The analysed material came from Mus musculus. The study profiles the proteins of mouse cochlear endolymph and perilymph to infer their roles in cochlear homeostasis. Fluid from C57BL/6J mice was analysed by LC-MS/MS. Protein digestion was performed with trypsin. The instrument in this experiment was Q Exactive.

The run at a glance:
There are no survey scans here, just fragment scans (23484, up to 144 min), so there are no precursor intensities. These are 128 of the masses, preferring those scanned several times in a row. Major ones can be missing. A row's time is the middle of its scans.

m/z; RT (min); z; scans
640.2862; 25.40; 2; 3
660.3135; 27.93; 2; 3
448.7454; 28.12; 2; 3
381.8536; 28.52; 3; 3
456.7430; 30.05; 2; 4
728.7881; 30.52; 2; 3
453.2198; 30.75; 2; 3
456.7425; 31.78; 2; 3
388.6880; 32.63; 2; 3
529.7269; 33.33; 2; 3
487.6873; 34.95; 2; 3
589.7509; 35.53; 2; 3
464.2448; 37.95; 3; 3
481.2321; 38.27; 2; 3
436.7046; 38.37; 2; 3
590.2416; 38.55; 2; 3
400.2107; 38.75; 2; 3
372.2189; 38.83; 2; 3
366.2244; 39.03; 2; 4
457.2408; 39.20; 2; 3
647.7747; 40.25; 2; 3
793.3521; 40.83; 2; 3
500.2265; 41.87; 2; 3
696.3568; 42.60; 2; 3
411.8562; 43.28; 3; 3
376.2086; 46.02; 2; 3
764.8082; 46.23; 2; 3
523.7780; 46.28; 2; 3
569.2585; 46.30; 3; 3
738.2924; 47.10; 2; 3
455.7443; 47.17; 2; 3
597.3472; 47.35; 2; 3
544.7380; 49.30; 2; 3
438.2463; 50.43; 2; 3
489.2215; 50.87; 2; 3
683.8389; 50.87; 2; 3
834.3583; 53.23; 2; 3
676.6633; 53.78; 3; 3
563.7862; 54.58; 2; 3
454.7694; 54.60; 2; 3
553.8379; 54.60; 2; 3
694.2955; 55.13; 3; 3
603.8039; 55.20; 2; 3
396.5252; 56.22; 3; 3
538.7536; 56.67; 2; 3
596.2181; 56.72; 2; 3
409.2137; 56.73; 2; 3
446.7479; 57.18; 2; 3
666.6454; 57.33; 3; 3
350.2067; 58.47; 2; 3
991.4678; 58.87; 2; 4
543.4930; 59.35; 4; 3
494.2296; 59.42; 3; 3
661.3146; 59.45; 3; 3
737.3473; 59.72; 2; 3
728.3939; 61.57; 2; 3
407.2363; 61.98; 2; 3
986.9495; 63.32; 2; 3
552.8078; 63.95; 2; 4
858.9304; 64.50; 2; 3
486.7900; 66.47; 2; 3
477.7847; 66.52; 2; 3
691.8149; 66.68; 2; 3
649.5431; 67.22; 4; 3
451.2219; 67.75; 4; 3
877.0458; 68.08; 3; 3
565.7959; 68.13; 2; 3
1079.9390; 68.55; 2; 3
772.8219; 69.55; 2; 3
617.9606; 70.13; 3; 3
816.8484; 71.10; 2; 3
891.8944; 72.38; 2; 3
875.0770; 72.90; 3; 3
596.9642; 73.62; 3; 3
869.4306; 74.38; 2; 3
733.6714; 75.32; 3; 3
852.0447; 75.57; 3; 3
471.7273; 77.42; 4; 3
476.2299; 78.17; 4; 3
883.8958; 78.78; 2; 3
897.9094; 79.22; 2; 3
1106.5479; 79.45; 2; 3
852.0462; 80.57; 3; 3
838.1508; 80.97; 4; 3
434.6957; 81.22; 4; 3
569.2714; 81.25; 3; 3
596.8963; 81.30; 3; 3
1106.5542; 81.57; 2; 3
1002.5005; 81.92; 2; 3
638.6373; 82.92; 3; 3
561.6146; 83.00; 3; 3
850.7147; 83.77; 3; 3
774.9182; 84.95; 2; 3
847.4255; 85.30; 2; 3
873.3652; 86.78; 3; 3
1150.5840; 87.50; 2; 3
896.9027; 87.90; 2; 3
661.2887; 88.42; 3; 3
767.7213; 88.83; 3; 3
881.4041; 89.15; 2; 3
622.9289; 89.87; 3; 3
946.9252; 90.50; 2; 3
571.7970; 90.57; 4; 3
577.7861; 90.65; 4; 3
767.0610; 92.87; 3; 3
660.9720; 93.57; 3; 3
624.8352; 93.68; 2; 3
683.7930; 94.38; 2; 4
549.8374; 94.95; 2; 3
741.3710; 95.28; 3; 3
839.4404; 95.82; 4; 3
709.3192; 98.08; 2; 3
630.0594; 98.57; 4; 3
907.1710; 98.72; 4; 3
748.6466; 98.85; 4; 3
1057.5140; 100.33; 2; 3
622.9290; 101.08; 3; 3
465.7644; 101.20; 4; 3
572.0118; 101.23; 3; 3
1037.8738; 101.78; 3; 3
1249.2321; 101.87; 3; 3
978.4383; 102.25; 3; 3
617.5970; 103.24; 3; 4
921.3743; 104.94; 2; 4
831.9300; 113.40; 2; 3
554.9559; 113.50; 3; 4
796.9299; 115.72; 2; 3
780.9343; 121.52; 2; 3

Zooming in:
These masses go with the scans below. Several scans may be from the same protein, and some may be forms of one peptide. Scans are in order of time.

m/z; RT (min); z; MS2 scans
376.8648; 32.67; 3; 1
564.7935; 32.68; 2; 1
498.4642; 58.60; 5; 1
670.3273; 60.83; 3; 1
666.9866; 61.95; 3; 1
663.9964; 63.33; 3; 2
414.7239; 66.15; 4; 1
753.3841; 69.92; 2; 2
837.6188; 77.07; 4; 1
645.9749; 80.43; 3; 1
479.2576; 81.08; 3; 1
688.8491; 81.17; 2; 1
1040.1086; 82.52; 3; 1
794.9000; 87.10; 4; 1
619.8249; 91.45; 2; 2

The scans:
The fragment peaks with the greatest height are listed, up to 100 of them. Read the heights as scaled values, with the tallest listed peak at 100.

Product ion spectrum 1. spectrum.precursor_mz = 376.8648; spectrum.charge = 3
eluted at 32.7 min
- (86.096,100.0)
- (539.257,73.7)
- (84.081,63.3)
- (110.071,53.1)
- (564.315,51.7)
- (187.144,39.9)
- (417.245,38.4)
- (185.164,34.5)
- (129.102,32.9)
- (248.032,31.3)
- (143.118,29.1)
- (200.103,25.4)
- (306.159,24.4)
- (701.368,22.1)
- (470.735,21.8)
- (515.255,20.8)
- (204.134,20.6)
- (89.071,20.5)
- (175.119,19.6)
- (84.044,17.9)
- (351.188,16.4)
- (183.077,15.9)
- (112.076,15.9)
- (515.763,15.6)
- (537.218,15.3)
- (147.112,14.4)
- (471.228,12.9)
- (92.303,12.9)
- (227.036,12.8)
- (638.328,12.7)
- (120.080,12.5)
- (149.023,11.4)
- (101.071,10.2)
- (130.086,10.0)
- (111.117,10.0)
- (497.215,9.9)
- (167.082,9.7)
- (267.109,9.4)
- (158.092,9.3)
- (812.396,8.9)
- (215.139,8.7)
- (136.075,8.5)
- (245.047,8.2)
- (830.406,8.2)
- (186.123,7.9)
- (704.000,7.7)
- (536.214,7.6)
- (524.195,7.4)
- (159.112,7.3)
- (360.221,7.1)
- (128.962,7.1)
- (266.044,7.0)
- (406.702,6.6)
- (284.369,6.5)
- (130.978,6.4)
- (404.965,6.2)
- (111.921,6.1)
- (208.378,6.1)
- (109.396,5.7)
Shortlist: {"VAQEHFGK[+27.9949]GK": 0.90}
Labelled peaks: y1 = 147.112, y2 = 204.134, y3 = 360.221, y4 = 417.245, y5 = 564.315, y6 = 701.368, y6^2+ = 351.188, y7 = 830.406, y9^2+ = 515.255, y1-H2O = 129.102, y1-NH3 = 130.086, y2-H2O = 186.123, y7-H2O = 812.396, y7-H2O^2+ = 406.702, y8-H2O^2+ = 470.735, y8-NH3^2+ = 471.228, a2 = 143.118, immonium E-H2O = 84.044, immonium K-NH3 = 84.081, immonium Q = 101.071, immonium H = 110.071, immonium F = 120.080

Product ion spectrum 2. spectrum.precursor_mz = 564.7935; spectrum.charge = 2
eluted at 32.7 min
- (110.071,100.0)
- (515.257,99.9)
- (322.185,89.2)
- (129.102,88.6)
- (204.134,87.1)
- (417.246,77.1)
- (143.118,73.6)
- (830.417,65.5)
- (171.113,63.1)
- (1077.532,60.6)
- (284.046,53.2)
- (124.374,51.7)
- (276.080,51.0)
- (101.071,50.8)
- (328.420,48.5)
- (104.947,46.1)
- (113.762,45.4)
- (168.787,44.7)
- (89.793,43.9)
Same neutral mass as scan 1, in a different charge state and at about the same time. The peaks in common include that scan's y2, y4, y7 and y9^2+.
Shortlist: {"VAQEHFGK[+27.9949]GK": 0.90}
Labelled peaks: y2 = 204.134, y4 = 417.246, y7 = 830.417, y9^2+ = 515.257, b2 = 171.113, y1-H2O = 129.102, a2 = 143.118, immonium Q = 101.071, immonium H = 110.071

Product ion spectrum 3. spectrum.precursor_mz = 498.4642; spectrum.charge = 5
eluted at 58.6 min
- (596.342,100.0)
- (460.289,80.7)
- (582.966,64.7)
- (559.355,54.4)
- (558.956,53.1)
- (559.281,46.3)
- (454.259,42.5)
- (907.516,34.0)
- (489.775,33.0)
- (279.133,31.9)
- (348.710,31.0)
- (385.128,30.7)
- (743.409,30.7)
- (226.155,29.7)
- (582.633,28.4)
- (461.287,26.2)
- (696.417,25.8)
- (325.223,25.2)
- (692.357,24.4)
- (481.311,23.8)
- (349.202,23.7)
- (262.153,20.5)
Shortlist: {"KPVK[+27.9949]DFASC[+57.0215]HLAQAPNHVVVSR": 0.85}
Labelled peaks: y2 = 262.153, y4 = 460.289, y5 = 559.355, y6 = 696.417, y6^2+ = 348.710, y8 = 907.516, y8^2+ = 454.259, y9^2+ = 489.775, y15^3+ = 558.956, y16^3+ = 582.633, b2 = 226.155, b3 = 325.223, b4 = 481.311, b5 = 596.342, b6 = 743.409, int SC[+57.0215]H = 385.128

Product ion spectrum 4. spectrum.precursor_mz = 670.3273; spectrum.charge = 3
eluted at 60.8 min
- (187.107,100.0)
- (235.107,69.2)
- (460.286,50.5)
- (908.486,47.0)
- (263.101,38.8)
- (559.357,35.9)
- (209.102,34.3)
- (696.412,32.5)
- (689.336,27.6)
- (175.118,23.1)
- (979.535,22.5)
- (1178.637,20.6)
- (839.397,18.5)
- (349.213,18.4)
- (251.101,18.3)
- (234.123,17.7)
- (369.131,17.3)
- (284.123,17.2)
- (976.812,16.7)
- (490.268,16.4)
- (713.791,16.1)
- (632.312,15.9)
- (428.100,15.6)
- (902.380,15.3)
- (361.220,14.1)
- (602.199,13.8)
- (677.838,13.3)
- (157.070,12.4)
Against scan 3, this peptide measures about 479.32 Da lighter. Shared peaks include that scan's y4, y5 and y6.
Shortlist: {"DFASC[+57.0215]HLAQAPN[+0.9840]HVVVSR": 0.95}
Labelled peaks: y1 = 175.118, y3 = 361.220, y4 = 460.286, y5 = 559.357, y6 = 696.412, y8 = 908.486, y9 = 979.535, y9^2+ = 490.268, y11 = 1178.637, b2 = 263.101, b8 = 902.380, a2 = 235.107, int VS = 187.107, int APN[+0.9840] = 284.123

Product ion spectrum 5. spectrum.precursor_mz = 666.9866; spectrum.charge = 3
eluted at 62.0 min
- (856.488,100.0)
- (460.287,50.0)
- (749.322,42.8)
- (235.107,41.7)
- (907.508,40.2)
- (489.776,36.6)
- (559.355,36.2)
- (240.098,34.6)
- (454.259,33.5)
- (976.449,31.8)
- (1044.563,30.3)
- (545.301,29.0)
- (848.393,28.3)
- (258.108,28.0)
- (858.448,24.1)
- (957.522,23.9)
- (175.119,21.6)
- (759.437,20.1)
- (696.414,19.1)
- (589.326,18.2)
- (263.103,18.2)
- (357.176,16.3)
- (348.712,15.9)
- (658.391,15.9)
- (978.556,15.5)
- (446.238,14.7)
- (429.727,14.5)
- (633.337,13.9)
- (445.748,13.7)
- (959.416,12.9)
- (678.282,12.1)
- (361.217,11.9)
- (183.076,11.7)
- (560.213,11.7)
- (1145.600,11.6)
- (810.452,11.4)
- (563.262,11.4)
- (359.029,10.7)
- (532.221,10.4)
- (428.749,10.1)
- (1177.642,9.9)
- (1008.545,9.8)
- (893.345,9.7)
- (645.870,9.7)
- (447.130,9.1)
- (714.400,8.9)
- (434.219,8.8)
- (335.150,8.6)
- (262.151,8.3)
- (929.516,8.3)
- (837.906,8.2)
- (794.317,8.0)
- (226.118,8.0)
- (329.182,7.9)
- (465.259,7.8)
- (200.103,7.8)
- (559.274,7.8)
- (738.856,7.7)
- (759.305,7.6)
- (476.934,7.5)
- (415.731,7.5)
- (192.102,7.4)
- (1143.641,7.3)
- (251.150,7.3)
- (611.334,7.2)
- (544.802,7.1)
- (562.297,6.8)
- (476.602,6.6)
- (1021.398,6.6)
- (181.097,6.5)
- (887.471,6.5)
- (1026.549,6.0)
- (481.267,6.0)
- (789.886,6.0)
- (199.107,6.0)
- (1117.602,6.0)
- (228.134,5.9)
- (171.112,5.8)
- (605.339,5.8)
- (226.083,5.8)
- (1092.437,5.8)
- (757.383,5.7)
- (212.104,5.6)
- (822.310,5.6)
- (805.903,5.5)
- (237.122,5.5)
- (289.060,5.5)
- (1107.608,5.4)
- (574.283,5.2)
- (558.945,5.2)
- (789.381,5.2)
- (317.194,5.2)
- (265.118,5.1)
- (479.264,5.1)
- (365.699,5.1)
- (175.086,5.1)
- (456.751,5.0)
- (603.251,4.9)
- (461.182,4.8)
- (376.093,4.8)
Relative to scan 4, this peptide measures about 10.02 Da lighter. The peaks in common include that scan's b2, y1, y3, y4, y5 and y6.
Shortlist: {"DFASC[+47.9847]HLAQAPNHVVVSR": 0.90}
Labelled peaks: y1 = 175.119, y2 = 262.151, y3 = 361.217, y4 = 460.287, y5 = 559.355, y6 = 696.414, y6^2+ = 348.712, y7 = 810.452, y8 = 907.508, y8^2+ = 454.259, y9 = 978.556, y9^2+ = 489.776, y11 = 1177.642, y11^2+ = 589.326, y12^2+ = 645.870, y13^2+ = 714.400, y14^2+ = 789.886, b2 = 263.103, b7 = 822.310, b8 = 893.345, b9 = 1021.398, b10 = 1092.437, y8-NH3^2+ = 445.748, y9-NH3^2+ = 481.267, y10-H2O^2+ = 544.802, a2 = 235.107, a7 = 794.317, int SC[+47.9847]H = 376.093, int ASC[+47.9847]H = 447.130

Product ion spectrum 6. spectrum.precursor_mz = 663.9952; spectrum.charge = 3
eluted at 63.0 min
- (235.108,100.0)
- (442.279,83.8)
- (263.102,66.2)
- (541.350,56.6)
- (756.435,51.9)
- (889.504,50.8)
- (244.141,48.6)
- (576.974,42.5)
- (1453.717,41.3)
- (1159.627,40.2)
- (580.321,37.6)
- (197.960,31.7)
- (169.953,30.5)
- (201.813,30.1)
Shortlist: {"DFASC[+57.0215]HLAQAPNHVVVS[-18.0106]R": 0.40}
Labelled peaks: y2 = 244.141, y4 = 442.279, y5 = 541.350, y8 = 889.504, y11 = 1159.627, y11^2+ = 580.321, b2 = 263.102, a2 = 235.108

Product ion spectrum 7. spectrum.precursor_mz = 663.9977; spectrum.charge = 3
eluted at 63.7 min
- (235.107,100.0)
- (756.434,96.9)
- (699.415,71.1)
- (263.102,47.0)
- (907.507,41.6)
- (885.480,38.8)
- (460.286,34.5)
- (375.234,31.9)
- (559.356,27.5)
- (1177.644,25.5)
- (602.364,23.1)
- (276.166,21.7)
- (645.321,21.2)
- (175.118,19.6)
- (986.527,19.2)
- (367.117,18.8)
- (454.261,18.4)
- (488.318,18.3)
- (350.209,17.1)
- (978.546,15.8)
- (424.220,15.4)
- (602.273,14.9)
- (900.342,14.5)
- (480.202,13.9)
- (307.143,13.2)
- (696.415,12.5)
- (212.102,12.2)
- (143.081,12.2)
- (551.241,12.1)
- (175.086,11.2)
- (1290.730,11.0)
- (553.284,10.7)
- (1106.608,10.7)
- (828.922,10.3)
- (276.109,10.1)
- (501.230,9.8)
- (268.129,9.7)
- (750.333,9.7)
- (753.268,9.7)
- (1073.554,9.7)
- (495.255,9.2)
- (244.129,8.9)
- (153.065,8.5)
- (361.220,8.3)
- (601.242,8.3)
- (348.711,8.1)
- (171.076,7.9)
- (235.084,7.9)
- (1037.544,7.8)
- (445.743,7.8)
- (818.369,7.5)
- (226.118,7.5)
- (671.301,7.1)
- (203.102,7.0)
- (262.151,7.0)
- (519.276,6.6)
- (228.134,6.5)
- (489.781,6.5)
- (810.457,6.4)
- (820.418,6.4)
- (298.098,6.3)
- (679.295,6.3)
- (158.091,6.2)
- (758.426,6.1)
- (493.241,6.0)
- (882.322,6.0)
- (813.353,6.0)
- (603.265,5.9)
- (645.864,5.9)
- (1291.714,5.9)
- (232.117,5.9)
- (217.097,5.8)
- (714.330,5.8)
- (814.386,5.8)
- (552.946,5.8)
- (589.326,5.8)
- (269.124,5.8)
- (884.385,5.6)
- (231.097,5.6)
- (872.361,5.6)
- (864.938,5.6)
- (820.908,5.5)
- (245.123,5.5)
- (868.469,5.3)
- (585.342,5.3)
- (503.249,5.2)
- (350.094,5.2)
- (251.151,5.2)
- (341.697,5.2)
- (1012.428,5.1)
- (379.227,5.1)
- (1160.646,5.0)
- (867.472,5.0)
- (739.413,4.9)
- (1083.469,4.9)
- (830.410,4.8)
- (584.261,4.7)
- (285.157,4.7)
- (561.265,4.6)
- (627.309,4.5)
Relative to scan 5, the neutral mass is about 8.97 Da lighter. Shared peaks include that scan's y7, y8, y8^2+, y9, y9^2+, y11, y11^2+ and y12^2+. Moved by the same mass: that scan's b9 to 1012.428, b10 to 1083.469.
Shortlist: {"DFAS[-18.0106]C[+57.0215]HLAQAPNHVVVSR": 0.85}
Labelled peaks: y1 = 175.118, y2 = 262.151, y3 = 361.220, y4 = 460.286, y5 = 559.356, y6 = 696.415, y6^2+ = 348.711, y7 = 810.457, y8 = 907.507, y8^2+ = 454.261, y9 = 978.546, y9^2+ = 489.781, y10 = 1106.608, y11 = 1177.644, y11^2+ = 589.326, y12 = 1290.730, y12^2+ = 645.864, y15^2+ = 828.922, y15^3+ = 552.946, b2 = 263.102, b9 = 1012.428, b10 = 1083.469, y1-NH3 = 158.091, y2-NH3 = 245.123, y8-NH3^2+ = 445.743, a2 = 235.107, int S[-18.0106]C[+57.0215]H = 367.117, int S[-18.0106]C[+57.0215]HL = 480.202, y15^3+ 13C = 553.284

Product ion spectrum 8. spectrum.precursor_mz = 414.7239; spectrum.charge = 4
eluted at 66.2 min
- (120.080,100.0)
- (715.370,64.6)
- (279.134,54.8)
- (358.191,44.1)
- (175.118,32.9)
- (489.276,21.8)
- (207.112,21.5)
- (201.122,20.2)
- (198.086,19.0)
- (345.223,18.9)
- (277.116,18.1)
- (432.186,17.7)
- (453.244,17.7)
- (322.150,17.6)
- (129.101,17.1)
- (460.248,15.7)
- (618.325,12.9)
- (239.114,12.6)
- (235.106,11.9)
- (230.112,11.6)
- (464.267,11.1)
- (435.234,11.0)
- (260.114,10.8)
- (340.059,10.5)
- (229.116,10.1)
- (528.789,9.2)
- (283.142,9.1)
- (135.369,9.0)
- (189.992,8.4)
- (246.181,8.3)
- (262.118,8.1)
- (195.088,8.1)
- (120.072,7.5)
Shortlist: {"HTTIFEVLPEKADR": 0.99}
Labelled peaks: y1 = 175.118, y4 = 489.276, y5 = 618.325, y6 = 715.370, y6^2+ = 358.191, y8^2+ = 464.267, y9^2+ = 528.789, b2 = 239.114, b4 = 453.244, b3-H2O = 322.150, b4-H2O = 435.234, int EV-CO = 201.122, int EV = 229.116, int FE = 277.116, immonium F = 120.080

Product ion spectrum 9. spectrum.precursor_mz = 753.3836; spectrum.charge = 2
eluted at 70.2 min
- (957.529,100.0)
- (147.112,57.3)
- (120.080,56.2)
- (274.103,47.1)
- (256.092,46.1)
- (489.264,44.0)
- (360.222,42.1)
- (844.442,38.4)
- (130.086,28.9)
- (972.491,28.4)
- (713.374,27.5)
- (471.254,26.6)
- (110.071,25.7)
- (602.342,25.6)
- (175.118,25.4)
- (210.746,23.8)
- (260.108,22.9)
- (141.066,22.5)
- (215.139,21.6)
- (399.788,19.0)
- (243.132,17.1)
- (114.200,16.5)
Shortlist: {"GTDFQLNQLEGK[+27.9949]K": 0.90}
Labelled peaks: y1 = 147.112, y3 = 360.222, y4 = 489.264, y5 = 602.342, y7 = 844.442, y8 = 957.529, b3 = 274.103, y1-NH3 = 130.086, y4-H2O = 471.254, y6-NH3 = 713.374, b2-H2O = 141.066, b3-H2O = 256.092, int LE-CO = 215.139, int LE = 243.132, immonium F = 120.080

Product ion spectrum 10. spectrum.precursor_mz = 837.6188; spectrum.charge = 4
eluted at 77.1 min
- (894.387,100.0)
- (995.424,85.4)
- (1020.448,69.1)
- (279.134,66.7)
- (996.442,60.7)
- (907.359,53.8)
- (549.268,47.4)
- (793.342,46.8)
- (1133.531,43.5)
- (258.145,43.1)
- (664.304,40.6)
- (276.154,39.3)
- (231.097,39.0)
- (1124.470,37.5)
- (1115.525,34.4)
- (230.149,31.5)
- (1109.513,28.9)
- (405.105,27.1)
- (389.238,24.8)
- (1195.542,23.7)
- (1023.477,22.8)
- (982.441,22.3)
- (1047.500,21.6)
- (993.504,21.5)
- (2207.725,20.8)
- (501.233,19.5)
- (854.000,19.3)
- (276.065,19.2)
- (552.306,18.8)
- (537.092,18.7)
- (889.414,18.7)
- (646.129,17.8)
Shortlist: {"TKC[+57.0215]DEWSIISEGKIEC[+57.0215]ESAETTEDC[+57.0215]IEK": 0.90}
Labelled peaks: y2 = 276.154, y3 = 389.238, y4 = 549.268, y5 = 664.304, y6 = 793.342, y7 = 894.387, y8 = 995.424, y9 = 1124.470, b2 = 230.149, b7 = 907.359, b8 = 1020.448, b9 = 1133.531, y2-H2O = 258.145, b9-H2O = 1115.525, int ET = 231.097, int C[+57.0215]D = 276.065, int C[+57.0215]DE = 405.105

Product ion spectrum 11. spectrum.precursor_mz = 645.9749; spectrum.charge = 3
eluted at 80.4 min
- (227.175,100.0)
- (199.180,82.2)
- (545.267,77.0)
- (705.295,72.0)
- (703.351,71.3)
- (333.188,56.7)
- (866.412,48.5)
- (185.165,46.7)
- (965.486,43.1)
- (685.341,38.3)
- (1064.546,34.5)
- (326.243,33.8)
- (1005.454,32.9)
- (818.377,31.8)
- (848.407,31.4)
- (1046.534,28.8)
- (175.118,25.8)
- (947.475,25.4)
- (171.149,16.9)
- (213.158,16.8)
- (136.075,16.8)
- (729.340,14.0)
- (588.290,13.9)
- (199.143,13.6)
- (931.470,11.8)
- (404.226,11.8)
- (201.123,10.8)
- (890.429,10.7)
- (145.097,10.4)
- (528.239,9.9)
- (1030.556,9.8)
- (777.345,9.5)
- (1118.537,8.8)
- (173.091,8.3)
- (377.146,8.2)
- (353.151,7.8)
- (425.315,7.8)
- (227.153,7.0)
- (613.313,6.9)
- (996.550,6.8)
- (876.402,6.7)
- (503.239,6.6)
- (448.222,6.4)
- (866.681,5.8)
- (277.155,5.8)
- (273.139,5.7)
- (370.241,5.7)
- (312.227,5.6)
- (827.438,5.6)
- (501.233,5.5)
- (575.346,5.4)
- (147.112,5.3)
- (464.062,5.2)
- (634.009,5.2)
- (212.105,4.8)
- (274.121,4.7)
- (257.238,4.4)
Shortlist: {"N[+0.9840]LKQEDFELLC[+57.0215]PDGTR": 0.80, "NLKQ[+0.9840]EDFELLC[+57.0215]PDGTR": 0.15}
Same sequence; the site is what is uncertain.
Labelled peaks, assuming the first: y1 = 175.118, y3 = 333.188, y4 = 448.222, y5 = 545.267, y5^2+ = 273.139, y6 = 705.295, y6^2+ = 353.151, y7 = 818.377, y8 = 931.470, b6 = 729.340, b7 = 876.402, b8 = 1005.454, b8^2+ = 503.239, b9 = 1118.537, y5-NH3 = 528.239, a2 = 201.123, int KQED = 501.233

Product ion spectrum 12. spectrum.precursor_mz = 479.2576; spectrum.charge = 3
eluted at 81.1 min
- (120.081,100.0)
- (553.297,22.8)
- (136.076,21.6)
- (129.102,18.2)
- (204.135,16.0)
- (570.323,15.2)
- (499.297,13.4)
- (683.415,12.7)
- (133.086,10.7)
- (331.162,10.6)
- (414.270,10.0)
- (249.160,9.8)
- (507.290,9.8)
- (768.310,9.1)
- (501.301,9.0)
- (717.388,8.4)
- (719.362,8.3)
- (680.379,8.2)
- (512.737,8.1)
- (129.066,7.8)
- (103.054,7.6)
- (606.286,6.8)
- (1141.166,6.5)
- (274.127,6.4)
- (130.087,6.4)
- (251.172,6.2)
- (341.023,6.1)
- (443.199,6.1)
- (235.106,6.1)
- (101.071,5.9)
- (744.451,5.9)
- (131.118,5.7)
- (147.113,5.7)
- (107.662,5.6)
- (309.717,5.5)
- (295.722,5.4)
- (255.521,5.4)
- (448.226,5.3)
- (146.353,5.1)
Shortlist: {"SKDFQLFS[-18.0106]SPLGK": 0.85}
Labelled peaks: y1 = 147.113, y2 = 204.135, y4 = 414.270, y5 = 501.301, y6 = 570.323, y7 = 717.388, y10^2+ = 553.297, b3 = 331.162, b5 = 606.286, b6 = 719.362, y1-H2O = 129.102, y1-NH3 = 130.087, immonium Q = 101.071, immonium F = 120.081

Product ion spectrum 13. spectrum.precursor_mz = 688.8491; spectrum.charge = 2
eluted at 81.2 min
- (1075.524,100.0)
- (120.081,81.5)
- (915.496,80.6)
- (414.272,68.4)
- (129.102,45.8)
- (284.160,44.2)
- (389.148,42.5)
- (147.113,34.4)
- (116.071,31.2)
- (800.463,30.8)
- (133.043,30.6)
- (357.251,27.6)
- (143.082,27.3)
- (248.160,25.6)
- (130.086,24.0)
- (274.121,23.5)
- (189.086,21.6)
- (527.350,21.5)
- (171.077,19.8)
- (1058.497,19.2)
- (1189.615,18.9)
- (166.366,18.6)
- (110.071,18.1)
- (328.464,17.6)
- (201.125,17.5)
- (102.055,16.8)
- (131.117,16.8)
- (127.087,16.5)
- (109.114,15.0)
Shortlist: {"STLC[+57.0215]DLC[+57.0215]IGPLK": 0.99}
Labelled peaks: y1 = 147.113, y3 = 357.251, y4 = 414.272, y5 = 527.350, y7 = 800.463, y8 = 915.496, y9 = 1075.524, b2 = 189.086, y1-H2O = 129.102, y1-NH3 = 130.086, y9-NH3 = 1058.497, b2-H2O = 171.077, b3-H2O = 284.160, int LC[+57.0215] = 274.121, int LC[+57.0215]D = 389.148, immonium C(cam) = 133.043

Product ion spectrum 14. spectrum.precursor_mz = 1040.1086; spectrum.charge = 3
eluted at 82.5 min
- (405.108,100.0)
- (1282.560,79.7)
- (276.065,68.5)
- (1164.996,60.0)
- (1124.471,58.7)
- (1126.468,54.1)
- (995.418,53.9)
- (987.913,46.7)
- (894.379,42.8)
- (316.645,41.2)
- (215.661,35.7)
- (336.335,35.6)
Compared with scan 10, the neutral mass is about 229.14 Da lighter. Recurring here: that scan's y7, y8 and y9.
Shortlist: {"C[+57.0215]DEWSIISEGKIEC[+57.0215]ESAETTEDC[+57.0215]IEK": 0.60}
Labelled peaks: y7 = 894.379, y8 = 995.418, y9 = 1124.471, y11 = 1282.560, b2 = 276.065, b3 = 405.108

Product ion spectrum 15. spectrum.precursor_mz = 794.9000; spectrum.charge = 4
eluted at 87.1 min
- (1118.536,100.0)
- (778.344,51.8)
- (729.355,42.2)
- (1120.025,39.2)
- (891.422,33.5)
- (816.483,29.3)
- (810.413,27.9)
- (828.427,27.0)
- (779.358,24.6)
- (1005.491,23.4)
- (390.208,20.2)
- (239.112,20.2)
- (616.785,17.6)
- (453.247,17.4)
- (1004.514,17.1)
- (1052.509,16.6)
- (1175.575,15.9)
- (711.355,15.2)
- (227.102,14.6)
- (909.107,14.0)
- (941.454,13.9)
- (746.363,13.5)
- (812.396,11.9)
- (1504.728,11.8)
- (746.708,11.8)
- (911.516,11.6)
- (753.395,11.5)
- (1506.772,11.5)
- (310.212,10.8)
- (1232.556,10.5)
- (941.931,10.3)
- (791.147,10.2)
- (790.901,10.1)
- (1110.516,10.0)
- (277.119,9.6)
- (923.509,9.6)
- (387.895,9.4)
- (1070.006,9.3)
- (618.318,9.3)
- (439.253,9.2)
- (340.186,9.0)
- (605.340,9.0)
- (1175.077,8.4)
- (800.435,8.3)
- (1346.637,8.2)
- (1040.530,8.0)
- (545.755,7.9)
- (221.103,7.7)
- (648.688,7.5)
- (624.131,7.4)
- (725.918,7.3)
Against scan 8, this peptide measures about 1520.70 Da heavier. The peaks in common include that scan's b2 and b4. Moved by the same mass, divided by the ion's charge: that scan's y6^2+ to 1118.536 (y18^2+ here).
Shortlist: {"HTTIFEVLPEKADRDQYELLC[+57.0215]LDNTR": 0.99}
Labelled peaks: y3 = 390.208, y5 = 618.318, y6 = 778.344, y7 = 891.422, y8 = 1004.514, y15^2+ = 941.454, y16^2+ = 1005.491, y17^2+ = 1070.006, y18^2+ = 1118.536, y19^2+ = 1175.077, b2 = 239.112, b4 = 453.247, b6 = 729.355, b7 = 828.427, b2-H2O = 221.103, b6-H2O = 711.355, b7-H2O = 810.413, b8-H2O = 923.509, int PE = 227.102, int FE = 277.119, int VLP = 310.212, int LPE = 340.186, int EVLP = 439.253, y19^2+ 13C = 1175.575

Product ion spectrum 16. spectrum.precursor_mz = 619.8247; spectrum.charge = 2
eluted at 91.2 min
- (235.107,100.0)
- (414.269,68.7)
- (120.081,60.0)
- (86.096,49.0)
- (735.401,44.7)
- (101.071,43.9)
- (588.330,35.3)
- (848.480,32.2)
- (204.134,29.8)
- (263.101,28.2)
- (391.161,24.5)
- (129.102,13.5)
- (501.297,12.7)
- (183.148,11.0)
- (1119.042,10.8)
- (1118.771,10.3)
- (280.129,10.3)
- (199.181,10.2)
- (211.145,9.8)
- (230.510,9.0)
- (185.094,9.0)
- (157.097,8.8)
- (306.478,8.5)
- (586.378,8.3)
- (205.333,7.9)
Compared with scan 12, this peptide measures about 197.12 Da lighter. The peaks in common include that scan's y2, y4 and y5.
Shortlist: {"DFQLFSSPLGK": 0.99}
Labelled peaks: y2 = 204.134, y4 = 414.269, y5 = 501.297, y6 = 588.330, y7 = 735.401, y8 = 848.480, b2 = 263.101, b3 = 391.161, y1-H2O = 129.102, a2 = 235.107, int PL-CO = 183.148, int PL = 211.145, immonium L/I = 86.096, immonium Q = 101.071, immonium F = 120.081

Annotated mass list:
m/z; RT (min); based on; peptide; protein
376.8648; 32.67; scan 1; VAQEHFGK[+27.9949]GK; Tf
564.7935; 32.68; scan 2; VAQEHFGK[+27.9949]GK; Tf
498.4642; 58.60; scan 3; KPVK[+27.9949]DFASC[+57.0215]HLAQAPNHVVVSR; Tf
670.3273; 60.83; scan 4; DFASC[+57.0215]HLAQAPN[+0.9840]HVVVSR; Tf
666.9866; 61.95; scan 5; DFASC[+47.9847]HLAQAPNHVVVSR; Tf
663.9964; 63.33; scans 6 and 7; DFAS[-18.0106]C[+57.0215]HLAQAPNHVVVSR; Tf
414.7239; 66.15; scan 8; HTTIFEVLPEKADR; Tf
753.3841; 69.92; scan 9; GTDFQLNQLEGK[+27.9949]K; Tf
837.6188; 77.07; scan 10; TKC[+57.0215]DEWSIISEGKIEC[+57.0215]ESAETTEDC[+57.0215]IEK; Tf
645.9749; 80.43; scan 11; N[+0.9840]LKQEDFELLC[+57.0215]PDGTR (site uncertain); Tf
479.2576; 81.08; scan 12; SKDFQLFS[-18.0106]SPLGK; Tf
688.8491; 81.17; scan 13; STLC[+57.0215]DLC[+57.0215]IGPLK; Tf
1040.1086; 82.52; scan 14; C[+57.0215]DEWSIISEGKIEC[+57.0215]ESAETTEDC[+57.0215]IEK (uncertain); Tf, if the peptide is right
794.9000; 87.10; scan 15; HTTIFEVLPEKADRDQYELLC[+57.0215]LDNTR; Tf
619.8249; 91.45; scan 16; DFQLFSSPLGK; Tf

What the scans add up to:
- Scans 1, 2, 3, 4, 5, 7, 8, 9, 10, 11, 12, 13, 15 and 16: 11 peptides of Serotransferrin (Tf, Q921I1). These scans cover residues 123-135, 226-251, 288-310, 371-398, 514-525 and 573-610 of its 697 residues. Scans 6 and 14 may belong here too.